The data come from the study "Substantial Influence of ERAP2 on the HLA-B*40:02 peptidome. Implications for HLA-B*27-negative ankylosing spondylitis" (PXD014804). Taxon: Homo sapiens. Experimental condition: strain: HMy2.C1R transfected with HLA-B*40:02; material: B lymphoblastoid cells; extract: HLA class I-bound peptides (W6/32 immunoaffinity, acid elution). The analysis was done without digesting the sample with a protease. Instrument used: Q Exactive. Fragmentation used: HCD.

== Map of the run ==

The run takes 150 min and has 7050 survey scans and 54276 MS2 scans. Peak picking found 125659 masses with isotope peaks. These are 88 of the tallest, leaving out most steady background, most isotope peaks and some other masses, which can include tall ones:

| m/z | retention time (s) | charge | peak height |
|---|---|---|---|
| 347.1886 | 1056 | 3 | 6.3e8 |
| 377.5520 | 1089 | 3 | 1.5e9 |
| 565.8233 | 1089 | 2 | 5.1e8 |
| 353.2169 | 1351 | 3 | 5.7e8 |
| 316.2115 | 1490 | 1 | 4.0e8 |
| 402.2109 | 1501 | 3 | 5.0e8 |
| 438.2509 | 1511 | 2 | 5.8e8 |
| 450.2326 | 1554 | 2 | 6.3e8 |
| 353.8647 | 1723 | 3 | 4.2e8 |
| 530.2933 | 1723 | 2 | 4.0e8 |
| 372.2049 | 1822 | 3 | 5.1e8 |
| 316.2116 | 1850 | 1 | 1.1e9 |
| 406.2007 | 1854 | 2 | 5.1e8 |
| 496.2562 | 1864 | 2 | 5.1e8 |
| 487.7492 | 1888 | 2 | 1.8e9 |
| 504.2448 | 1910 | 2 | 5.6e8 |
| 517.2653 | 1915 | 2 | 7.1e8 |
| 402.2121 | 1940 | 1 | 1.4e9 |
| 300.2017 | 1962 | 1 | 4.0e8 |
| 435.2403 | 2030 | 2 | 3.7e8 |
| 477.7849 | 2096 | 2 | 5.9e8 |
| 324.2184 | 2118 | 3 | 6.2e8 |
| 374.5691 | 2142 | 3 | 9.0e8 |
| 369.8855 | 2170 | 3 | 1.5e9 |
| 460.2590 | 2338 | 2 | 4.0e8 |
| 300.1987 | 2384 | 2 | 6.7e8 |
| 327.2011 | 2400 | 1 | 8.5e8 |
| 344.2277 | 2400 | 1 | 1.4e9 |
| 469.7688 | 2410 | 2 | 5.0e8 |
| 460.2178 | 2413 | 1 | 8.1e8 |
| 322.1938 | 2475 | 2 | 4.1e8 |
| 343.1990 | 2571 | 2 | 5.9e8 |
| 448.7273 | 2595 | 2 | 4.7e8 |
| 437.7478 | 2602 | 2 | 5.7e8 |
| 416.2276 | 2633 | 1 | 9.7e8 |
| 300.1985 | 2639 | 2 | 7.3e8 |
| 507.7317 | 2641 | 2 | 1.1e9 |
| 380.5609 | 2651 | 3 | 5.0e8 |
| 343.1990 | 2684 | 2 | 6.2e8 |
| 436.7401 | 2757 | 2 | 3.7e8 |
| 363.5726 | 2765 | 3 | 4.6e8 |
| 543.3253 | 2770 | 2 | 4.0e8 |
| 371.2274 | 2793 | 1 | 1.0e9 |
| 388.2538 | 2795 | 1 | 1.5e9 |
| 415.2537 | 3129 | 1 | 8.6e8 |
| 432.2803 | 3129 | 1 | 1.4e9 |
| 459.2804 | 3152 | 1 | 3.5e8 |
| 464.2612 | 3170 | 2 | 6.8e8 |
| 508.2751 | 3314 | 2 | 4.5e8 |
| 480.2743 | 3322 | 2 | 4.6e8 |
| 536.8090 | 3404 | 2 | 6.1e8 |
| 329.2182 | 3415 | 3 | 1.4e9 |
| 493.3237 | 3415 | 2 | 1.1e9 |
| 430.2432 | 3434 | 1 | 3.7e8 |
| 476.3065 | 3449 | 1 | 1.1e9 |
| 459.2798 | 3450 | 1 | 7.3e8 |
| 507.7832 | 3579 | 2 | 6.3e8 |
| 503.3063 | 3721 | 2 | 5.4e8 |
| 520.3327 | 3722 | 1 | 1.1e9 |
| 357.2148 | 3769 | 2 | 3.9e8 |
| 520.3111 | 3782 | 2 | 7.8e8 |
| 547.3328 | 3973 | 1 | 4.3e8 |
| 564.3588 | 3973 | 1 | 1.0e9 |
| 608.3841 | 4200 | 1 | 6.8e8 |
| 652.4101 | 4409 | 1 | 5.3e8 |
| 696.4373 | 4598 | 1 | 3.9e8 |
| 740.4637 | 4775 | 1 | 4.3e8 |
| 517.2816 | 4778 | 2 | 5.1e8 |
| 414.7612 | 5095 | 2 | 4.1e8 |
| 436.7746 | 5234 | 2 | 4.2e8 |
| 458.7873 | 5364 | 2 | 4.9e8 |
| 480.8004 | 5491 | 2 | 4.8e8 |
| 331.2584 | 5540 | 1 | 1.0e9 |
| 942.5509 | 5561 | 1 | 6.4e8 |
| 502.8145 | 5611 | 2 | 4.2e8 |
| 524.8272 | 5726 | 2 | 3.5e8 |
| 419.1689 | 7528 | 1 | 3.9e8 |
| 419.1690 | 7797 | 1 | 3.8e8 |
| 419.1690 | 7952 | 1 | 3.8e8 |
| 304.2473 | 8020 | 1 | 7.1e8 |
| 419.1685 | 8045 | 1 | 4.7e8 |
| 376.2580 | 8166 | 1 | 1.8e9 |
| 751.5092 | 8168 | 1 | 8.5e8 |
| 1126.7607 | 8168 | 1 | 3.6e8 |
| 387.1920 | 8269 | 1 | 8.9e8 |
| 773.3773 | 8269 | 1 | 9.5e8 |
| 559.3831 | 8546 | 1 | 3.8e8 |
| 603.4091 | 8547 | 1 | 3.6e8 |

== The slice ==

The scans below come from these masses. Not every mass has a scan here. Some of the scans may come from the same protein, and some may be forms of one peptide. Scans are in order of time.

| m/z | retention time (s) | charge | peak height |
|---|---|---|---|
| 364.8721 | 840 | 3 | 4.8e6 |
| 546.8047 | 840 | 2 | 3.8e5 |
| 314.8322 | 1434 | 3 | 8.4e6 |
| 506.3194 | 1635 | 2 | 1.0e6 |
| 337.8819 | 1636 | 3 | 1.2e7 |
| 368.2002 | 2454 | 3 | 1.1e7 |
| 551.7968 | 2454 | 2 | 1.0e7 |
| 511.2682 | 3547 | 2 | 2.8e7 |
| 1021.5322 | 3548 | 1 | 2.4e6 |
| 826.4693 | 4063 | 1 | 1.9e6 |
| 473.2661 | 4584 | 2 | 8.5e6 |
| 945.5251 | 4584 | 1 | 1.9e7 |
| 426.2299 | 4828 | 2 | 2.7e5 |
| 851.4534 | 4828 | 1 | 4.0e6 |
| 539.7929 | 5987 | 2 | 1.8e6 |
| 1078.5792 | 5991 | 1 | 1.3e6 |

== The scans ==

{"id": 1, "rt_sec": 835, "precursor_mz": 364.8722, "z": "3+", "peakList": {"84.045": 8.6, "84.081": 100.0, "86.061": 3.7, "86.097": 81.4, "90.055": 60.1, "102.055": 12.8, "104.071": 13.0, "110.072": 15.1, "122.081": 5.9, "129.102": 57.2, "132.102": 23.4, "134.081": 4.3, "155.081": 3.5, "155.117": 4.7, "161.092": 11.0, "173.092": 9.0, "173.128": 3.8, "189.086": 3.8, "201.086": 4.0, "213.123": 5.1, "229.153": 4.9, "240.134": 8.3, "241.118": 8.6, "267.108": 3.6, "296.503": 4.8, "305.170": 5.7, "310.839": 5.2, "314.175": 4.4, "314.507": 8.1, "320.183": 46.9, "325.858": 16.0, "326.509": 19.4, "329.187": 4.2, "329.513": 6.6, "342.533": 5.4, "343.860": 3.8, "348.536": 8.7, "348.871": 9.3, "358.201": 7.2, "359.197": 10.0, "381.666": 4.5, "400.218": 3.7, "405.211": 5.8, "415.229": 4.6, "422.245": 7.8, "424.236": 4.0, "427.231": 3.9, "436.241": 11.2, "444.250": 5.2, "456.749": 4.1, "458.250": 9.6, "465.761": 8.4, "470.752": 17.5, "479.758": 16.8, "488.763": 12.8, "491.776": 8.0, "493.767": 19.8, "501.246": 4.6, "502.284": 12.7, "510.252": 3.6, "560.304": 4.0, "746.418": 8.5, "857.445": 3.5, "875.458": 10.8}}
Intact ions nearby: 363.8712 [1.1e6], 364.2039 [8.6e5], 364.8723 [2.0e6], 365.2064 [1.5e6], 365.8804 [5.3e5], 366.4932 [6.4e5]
Identified fragments: y1 = 90.055, y2 = 161.092, y6 = 560.304, b3 = 405.211, b9++ = 502.284, b2-H2O = 240.134, b2-NH3 = 241.118, b7-H2O++ = 422.245, b8-NH3++ = 458.250, b9-NH3++ = 493.767, parent-NH3+++ = 359.197, E-H2O immonium = 84.045, K-NH3 immonium = 84.081, E immonium = 102.055
Best match: KEFKAKEAAA
Confidence in the match: very likely
Close rivals: none found
Source protein: V-type proton ATPase subunit G 1 (ATP6V1G1, O75348)

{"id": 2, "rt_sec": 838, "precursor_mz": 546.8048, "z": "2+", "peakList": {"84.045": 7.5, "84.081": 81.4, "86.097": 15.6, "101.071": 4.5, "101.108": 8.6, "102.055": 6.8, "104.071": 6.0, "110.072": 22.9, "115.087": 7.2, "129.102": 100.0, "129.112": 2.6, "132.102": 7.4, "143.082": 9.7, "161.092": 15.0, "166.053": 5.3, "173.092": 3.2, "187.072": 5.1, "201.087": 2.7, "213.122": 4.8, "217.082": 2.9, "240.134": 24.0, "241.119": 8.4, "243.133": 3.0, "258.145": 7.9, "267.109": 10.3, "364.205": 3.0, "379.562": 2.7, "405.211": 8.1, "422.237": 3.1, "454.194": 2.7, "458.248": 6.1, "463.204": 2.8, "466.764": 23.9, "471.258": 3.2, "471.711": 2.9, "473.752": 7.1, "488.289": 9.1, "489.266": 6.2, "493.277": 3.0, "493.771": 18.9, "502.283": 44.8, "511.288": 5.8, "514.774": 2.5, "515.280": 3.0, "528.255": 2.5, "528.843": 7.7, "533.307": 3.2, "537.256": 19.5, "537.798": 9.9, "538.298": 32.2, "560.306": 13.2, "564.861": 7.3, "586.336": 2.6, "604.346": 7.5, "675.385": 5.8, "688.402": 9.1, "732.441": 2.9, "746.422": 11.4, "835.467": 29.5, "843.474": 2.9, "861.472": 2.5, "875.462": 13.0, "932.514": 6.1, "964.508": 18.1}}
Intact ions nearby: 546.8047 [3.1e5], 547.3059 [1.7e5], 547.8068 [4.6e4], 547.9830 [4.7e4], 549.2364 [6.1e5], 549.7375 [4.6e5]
Same neutral mass as scan 1, in a different charge state and at about the same time. Shared peaks include that scan's b3, b9++, y2 and y6.
Identified fragments: y2 = 161.092, y5 = 489.266, y6 = 560.306, y7 = 688.402, y8 = 835.467, y9 = 964.508, b2 = 258.145, b3 = 405.211, b4 = 533.307, b5 = 604.346, b6 = 732.441, b8 = 932.514, b8++ = 466.764, b9++ = 502.283, y2-H2O = 143.082, y5-H2O = 471.258, y9-H2O++ = 473.752, b2-H2O = 240.134, b2-NH3 = 241.119, b5-H2O = 586.336, b7-H2O = 843.474, b7-H2O++ = 422.237, b8-NH3++ = 458.248, b9-H2O++ = 493.277, b9-NH3++ = 493.771, a1 = 101.108, parent-H2O++ = 537.798, parent-NH3++ = 538.298, internal EA-CO = 173.092, internal EA = 201.087, E-H2O immonium = 84.045, K-NH3 immonium = 84.081, E immonium = 102.055
Best match: KEFKAKEAAA
Confidence in the match: near certain
Close rivals: none found
Source protein: V-type proton ATPase subunit G 1 (ATP6V1G1, O75348)

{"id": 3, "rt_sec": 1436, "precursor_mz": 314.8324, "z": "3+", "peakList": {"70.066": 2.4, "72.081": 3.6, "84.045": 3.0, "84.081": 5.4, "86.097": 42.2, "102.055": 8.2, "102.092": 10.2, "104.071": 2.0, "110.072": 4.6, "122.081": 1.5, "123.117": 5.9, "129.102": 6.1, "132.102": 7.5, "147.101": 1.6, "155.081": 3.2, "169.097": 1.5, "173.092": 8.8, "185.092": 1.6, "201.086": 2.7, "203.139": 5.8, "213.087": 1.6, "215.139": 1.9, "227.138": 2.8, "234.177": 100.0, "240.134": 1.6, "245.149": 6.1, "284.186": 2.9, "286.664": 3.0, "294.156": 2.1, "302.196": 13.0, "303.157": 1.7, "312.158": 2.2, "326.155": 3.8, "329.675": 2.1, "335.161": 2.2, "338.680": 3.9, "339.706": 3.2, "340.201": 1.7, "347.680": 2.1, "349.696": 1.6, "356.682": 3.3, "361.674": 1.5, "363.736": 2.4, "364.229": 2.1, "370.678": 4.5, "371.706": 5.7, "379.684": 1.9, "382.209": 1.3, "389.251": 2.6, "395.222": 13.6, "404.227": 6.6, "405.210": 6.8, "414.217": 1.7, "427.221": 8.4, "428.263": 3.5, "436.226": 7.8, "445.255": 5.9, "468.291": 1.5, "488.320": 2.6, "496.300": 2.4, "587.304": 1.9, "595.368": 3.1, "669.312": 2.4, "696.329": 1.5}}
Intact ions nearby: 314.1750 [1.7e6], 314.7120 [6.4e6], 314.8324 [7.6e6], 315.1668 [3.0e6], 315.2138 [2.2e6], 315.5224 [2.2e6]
Identified fragments: y1 = 132.102, y2 = 203.139, y3 = 340.201, y4 = 496.300, y5 = 595.368, y6++ = 371.706, y7++ = 436.226, b2 = 201.086, b6++ = 370.678, y6-CH4SO++ = 339.706, y7-CH4SO++ = 404.227, y7-H2O++ = 427.221, b6-H2O++ = 361.674, a2 = 173.092, V immonium = 72.081, E-H2O immonium = 84.045, L/I immonium = 86.097, E immonium = 102.055, H immonium = 110.072
Best match: AEM[Oxidation]VRHAL
Confidence in the match: near certain
Close rivals: none found
Source protein: V-type proton ATPase subunit F (ATP6V1F, Q16864)

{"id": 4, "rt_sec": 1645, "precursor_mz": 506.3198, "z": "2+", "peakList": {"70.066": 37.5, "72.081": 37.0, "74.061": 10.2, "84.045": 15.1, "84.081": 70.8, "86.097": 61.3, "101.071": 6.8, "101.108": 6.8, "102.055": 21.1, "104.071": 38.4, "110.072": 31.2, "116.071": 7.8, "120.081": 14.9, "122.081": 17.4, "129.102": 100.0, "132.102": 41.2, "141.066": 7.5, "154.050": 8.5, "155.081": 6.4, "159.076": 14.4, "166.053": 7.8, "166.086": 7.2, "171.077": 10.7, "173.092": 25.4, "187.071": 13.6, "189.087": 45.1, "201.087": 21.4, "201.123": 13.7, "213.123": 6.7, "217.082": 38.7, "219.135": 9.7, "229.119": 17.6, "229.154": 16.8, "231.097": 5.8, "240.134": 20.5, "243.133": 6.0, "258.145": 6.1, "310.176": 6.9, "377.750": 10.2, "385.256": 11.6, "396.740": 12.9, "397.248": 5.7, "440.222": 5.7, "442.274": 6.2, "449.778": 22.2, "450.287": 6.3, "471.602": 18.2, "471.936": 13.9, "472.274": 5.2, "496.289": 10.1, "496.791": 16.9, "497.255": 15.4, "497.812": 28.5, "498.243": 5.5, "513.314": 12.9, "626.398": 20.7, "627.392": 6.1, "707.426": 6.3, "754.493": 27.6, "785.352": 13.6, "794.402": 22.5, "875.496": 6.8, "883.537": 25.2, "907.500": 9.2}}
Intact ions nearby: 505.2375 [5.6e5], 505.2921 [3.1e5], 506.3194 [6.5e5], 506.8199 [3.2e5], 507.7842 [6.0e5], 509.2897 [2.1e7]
Identified fragments: y1 = 132.102, y3 = 385.256, y4 = 513.314, y5 = 626.398, y6 = 754.493, y6++ = 377.750, y7 = 883.537, y7++ = 442.274, b2 = 258.145, y4-NH3 = 496.289, b2-H2O = 240.134, a1 = 101.108, P immonium = 70.066, E-H2O immonium = 84.045, K-NH3 immonium = 84.081, L/I immonium = 86.097, Q immonium = 101.071, E immonium = 102.055
Best match: KEKLQPRL
Confidence in the match: near certain
Close rivals: none found
Source protein: Uncharacterized protein C15orf39 (C15orf39, Q6ZRI6)

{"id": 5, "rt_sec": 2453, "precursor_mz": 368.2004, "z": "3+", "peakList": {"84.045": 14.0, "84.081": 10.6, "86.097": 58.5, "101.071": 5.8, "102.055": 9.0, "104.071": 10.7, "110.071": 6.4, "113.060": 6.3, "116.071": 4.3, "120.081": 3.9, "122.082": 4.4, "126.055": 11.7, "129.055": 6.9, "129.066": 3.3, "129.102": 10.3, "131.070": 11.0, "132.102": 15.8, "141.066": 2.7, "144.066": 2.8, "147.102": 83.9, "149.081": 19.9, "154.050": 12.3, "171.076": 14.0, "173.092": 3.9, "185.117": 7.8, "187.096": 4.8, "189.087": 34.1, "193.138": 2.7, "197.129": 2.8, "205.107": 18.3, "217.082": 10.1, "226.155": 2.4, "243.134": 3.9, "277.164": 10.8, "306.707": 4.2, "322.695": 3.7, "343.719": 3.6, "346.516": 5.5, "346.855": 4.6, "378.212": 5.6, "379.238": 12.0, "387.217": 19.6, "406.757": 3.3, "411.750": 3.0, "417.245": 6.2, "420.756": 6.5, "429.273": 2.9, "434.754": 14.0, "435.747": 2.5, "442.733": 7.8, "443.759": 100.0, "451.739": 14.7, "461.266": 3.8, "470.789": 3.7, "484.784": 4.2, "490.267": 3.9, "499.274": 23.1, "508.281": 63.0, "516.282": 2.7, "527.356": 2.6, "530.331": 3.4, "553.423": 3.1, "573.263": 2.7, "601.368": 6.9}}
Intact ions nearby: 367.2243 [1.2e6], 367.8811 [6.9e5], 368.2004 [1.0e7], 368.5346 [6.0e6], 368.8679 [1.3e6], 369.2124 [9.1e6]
Identified fragments: y1 = 132.102, y3 = 417.245, y4 = 530.331, y5 = 601.368, y6++ = 379.238, y7++ = 443.759, y8++ = 508.281, b2 = 217.082, b5 = 573.263, y2-H2O = 243.134, y7-H2O++ = 434.754, y8-H2O++ = 499.274, a2 = 189.087, E-H2O immonium = 84.045, L/I immonium = 86.097, E immonium = 102.055
Best match: SEERALREL
Confidence in the match: near certain
Close rivals: none found
Source protein: Uncharacterized protein C15orf39 (C15orf39, Q6ZRI6)

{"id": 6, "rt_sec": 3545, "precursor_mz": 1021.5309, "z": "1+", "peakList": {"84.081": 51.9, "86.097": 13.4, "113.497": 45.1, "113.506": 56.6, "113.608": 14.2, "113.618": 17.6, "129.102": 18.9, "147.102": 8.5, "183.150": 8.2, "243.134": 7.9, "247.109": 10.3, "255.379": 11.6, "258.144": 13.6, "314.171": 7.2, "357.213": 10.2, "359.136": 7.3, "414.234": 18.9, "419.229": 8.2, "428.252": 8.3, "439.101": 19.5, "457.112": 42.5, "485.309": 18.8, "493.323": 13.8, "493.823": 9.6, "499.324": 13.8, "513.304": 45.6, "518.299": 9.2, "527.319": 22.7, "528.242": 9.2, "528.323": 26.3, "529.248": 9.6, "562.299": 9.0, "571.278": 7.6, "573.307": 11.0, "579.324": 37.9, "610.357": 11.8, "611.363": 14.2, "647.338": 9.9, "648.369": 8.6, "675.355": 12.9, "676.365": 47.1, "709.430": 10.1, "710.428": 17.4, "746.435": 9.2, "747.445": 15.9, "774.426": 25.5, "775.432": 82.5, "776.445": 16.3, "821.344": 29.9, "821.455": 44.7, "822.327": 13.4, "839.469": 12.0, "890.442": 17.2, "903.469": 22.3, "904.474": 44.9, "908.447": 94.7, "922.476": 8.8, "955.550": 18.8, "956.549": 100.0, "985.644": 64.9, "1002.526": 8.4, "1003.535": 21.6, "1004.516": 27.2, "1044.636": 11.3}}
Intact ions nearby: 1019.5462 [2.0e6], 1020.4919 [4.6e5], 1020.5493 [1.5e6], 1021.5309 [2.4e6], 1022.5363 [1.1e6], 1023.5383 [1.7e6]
Identified fragments: y4 = 579.324, y6 = 821.455, b3 = 314.171, b5 = 571.278, b7 = 890.442, y4-NH3 = 562.299, parent-H2O = 1003.535, parent-NH3 = 1004.516, L/I immonium = 86.097
Best match: AEIEQYRL
Confidence in the match: very likely
Close rivals: none found
Source protein: V-type proton ATPase subunit G 1 (ATP6V1G1, O75348)

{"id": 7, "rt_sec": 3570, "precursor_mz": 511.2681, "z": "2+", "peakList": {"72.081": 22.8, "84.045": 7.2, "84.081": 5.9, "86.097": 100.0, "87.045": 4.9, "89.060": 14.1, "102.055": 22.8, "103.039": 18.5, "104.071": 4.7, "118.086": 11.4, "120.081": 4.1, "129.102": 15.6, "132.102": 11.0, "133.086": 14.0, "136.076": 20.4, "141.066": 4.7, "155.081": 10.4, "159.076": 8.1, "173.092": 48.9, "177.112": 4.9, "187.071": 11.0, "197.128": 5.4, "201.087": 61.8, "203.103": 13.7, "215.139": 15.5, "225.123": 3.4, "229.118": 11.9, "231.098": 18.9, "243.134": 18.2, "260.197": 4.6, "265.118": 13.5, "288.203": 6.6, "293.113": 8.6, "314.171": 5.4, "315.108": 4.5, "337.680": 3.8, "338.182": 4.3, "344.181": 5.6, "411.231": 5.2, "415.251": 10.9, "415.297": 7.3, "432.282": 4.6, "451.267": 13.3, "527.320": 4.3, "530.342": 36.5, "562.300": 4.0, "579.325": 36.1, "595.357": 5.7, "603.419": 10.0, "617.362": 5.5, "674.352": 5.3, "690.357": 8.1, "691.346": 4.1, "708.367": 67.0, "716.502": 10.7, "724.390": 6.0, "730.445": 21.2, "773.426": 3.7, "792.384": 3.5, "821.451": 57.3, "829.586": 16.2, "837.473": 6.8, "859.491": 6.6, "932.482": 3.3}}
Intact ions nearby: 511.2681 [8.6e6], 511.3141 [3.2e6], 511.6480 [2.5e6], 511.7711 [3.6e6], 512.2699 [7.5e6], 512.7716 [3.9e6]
Same neutral mass as scan 6, at another charge and at about the same time. Recurring here: that scan's b3, y4 and y6.
Identified fragments: y1 = 132.102, y2 = 288.203, y3 = 451.267, y4 = 579.325, y5 = 708.367, y6 = 821.451, y6++ = 411.231, b2 = 201.087, b3 = 314.171, y4-NH3 = 562.300, y5-H2O = 690.357, y5-NH3 = 691.346, y7-H2O = 932.482, a2 = 173.092, internal EI-CO = 215.139, internal EI-H2O = 225.123, internal EI = 243.134, E-H2O immonium = 84.045, L/I immonium = 86.097, E immonium = 102.055, Y immonium = 136.076
Best match: AEIEQYRL
Confidence in the match: near certain
Close rivals: none found
Source protein: V-type proton ATPase subunit G 1 (ATP6V1G1, O75348)
Another precursor seems to contribute: YEIERTIV (2+, m/z 511.78): y1 = 118.086, b2 = 293.113, y5 = 617.362, y6 = 730.445, b6 = 792.384, y7 = 859.491

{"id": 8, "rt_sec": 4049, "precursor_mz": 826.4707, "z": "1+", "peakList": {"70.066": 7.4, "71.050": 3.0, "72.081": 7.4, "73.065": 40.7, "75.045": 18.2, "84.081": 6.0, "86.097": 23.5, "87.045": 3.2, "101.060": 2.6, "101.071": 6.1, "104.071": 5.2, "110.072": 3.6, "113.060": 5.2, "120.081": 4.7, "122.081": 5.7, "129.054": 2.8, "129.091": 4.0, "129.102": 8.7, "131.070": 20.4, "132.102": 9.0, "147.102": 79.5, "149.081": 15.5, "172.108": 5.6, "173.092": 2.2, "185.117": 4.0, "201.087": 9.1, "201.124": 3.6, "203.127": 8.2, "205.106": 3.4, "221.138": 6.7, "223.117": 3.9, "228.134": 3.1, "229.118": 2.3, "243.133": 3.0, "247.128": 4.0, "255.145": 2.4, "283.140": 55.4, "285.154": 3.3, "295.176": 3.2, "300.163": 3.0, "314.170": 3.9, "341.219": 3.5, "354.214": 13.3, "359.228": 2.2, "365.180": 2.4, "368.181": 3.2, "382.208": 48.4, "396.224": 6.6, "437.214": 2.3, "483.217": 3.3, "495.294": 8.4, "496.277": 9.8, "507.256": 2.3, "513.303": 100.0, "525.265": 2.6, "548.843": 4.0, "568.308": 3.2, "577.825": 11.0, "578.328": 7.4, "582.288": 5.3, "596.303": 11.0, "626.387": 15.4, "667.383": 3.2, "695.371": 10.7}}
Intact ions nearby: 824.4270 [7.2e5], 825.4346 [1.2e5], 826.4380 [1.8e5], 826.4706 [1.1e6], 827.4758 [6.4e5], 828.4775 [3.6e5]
Identified fragments: y1 = 132.102, y3 = 359.228, y5 = 513.303, y6 = 626.387, b2 = 201.087, b3 = 314.170, b6 = 596.303, b7 = 695.371, y3-H2O = 341.219, y5-NH3 = 496.277, a2 = 173.092, a6 = 568.308, internal PGQ = 283.140, internal GQV = 285.154, internal PGQV = 382.208, internal LPGQ = 396.224, P immonium = 70.066, V immonium = 72.081, L/I immonium = 86.097, Q immonium = 101.071
Best match: AELPGQVI
Confidence in the match: near certain
Close rivals: none found
Source protein: Transmembrane protein 245 (TMEM245, Q9H330)

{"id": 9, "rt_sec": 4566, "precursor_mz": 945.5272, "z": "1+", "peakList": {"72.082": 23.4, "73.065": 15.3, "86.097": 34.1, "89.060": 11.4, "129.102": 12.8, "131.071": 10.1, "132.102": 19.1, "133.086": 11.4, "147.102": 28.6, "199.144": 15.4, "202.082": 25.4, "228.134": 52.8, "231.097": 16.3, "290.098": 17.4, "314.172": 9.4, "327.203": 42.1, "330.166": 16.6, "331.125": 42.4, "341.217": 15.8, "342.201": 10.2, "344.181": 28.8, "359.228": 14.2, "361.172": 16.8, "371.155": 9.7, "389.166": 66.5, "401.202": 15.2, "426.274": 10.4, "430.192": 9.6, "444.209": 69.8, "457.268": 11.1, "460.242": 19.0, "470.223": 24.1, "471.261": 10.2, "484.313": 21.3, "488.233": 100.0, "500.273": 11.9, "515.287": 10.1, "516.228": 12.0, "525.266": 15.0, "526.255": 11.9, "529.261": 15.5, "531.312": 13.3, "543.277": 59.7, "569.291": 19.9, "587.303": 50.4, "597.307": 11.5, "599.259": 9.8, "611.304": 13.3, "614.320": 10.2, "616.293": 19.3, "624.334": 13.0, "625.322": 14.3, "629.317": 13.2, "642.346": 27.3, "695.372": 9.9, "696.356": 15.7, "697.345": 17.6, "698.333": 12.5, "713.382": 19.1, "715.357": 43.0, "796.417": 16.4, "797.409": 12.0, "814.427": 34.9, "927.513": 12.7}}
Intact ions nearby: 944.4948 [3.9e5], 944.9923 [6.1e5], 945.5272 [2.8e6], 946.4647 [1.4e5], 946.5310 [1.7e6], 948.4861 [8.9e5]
Identified fragments: y1 = 132.102, b2 = 231.097, b3 = 344.181, b4 = 457.268, b6 = 642.346, b7 = 713.382, b8 = 814.427, y5-H2O = 471.261, b6-H2O = 624.334, b6-NH3 = 625.322, b7-H2O = 695.372, b7-NH3 = 696.356, b8-H2O = 796.417, b8-NH3 = 797.409, parent-H2O = 927.513, L/I immonium = 86.097
Best match: TELLGQATL
Confidence in the match: near certain
Close rivals: none found
Source protein: Phospholipid transfer protein C2CD2L (C2CD2L, O14523)
Another precursor seems to contribute: SSDVVVQVL (1+, m/z 945.53): b3 = 290.098, y3 = 359.228, b4 = 389.166, b5 = 488.233, b6 = 587.303, b7 = 715.357

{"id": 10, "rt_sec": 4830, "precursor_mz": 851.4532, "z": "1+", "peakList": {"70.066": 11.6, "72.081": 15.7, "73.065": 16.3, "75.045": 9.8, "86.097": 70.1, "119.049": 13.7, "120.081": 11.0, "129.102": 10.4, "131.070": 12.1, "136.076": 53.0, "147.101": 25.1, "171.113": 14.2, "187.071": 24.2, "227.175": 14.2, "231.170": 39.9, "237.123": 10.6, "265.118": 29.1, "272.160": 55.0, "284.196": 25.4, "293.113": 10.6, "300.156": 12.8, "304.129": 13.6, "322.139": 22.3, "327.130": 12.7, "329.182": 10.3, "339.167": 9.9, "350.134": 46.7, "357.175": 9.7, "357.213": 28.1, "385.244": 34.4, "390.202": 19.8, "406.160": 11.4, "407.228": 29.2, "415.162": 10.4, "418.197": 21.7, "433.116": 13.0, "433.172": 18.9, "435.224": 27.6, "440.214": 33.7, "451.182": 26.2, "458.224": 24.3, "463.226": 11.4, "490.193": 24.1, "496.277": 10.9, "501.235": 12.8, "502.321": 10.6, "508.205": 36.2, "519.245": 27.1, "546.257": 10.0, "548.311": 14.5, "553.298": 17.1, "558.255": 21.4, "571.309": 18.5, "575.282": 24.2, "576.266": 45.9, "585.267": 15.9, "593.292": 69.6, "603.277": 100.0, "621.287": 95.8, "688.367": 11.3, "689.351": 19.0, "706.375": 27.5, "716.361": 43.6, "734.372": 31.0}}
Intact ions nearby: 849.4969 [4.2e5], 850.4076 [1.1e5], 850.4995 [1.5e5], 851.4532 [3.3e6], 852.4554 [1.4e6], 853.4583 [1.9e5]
Identified fragments: y2 = 231.170, y5 = 502.321, b2 = 187.071, b3 = 350.134, b4 = 451.182, b5 = 508.205, b6 = 621.287, b7 = 734.372, b4-H2O = 433.172, b5-H2O = 490.193, b6-H2O = 603.277, b7-H2O = 716.361, a3 = 322.139, a6 = 593.292, a7 = 706.375, internal GL = 171.113, internal LL = 227.175, internal YT-CO = 237.123, internal YT = 265.118, internal TGL = 272.160, internal GLL = 284.196, internal EY = 293.113, internal TGLL = 385.244, internal YTGL = 435.224, V immonium = 72.081, L/I immonium = 86.097, Y immonium = 136.076
Best match: GEYTGLLV
Confidence in the match: near certain
Close rivals: none found
Source protein: Solute carrier family 35 member E2B (SLC35E2B, P0CK96)

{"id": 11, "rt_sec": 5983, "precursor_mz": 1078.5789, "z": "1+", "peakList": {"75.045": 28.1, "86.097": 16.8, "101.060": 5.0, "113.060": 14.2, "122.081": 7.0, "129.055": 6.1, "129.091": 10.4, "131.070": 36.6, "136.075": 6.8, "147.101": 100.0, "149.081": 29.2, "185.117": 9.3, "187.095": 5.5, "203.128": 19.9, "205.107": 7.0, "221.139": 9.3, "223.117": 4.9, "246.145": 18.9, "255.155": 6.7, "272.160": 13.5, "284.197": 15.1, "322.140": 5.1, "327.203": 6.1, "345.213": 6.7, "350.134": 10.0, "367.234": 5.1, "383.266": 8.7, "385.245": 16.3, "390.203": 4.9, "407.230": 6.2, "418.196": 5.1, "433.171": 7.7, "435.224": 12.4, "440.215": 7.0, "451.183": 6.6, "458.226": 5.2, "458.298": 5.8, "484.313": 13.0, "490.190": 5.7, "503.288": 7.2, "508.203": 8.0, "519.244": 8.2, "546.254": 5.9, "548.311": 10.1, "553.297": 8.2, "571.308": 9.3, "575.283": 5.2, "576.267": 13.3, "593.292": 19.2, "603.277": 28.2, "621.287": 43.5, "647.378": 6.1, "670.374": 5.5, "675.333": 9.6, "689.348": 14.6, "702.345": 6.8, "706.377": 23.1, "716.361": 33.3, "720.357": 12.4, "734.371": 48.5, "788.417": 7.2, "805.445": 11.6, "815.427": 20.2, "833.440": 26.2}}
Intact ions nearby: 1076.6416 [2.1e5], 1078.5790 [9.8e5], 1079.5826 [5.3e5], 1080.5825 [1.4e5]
Compared with scan 10, the neutral mass is about 227.13 Da heavier. Shared peaks include scan 10's b3, b4, b5, b6 and b7. Shifted by that mass: scan 10's y2 to 458.298 (y4 here).
Identified fragments: y2 = 246.145, y3 = 345.213, y4 = 458.298, b3 = 350.134, b4 = 451.183, b5 = 508.203, b6 = 621.287, b7 = 734.371, b8 = 833.440, y3-H2O = 327.203, b5-H2O = 490.190, b6-H2O = 603.277, b7-H2O = 716.361, b8-H2O = 815.427, a3 = 322.140, a6 = 593.292, a7 = 706.377, a8 = 805.445, internal TGL = 272.160, internal GLL = 284.197, internal GLLV = 383.266, internal TGLL = 385.245, internal YTGL = 435.224, L/I immonium = 86.097, Y immonium = 136.075
Best match: GEYTGLLVNL
Confidence in the match: near certain
Close rivals: none found
Source protein: Solute carrier family 35 member E2B (SLC35E2B, P0CK96)

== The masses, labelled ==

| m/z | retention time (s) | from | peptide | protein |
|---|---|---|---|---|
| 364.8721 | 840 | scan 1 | KEFKAKEAAA | ATP6V1G1 |
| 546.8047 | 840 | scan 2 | KEFKAKEAAA | ATP6V1G1 |
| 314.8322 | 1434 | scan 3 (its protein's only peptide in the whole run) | AEM[Oxidation]VRHAL | ATP6V1F (rests on one peptide) |
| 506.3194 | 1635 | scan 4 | KEKLQPRL | C15orf39 |
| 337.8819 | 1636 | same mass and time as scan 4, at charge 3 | KEKLQPRL | C15orf39 |
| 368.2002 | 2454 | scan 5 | SEERALREL | C15orf39 |
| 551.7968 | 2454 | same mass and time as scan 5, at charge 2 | SEERALREL | C15orf39 |
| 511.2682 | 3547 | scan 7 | AEIEQYRL | ATP6V1G1 |
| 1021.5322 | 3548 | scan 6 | AEIEQYRL | ATP6V1G1 |
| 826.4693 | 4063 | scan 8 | AELPGQVI | TMEM245 |
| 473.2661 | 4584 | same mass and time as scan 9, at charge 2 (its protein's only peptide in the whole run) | TELLGQATL | C2CD2L (rests on one peptide) |
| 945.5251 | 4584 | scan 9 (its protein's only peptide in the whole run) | TELLGQATL | C2CD2L (rests on one peptide) |
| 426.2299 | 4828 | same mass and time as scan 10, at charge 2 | GEYTGLLV | SLC35E2B |
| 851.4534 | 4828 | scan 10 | GEYTGLLV | SLC35E2B |
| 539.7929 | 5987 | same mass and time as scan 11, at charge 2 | GEYTGLLVNL | SLC35E2B |
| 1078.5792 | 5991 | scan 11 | GEYTGLLVNL | SLC35E2B |

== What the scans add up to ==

- Scans 1, 2, 6 and 7: 2 peptides of V-type proton ATPase subunit G 1 (ATP6V1G1, O75348). These scans cover residues 42-49 and 53-62 of its 118 residues.
- Scans 4 and 5: 2 peptides of Uncharacterized protein C15orf39 (C15orf39, Q6ZRI6). These scans cover residues 447-454 and 879-887 of its 1047 residues.
- Scans 10 and 11: 2 peptides of Solute carrier family 35 member E2B (SLC35E2B, P0CK96). These scans cover residues 192-201 of its 405 residues.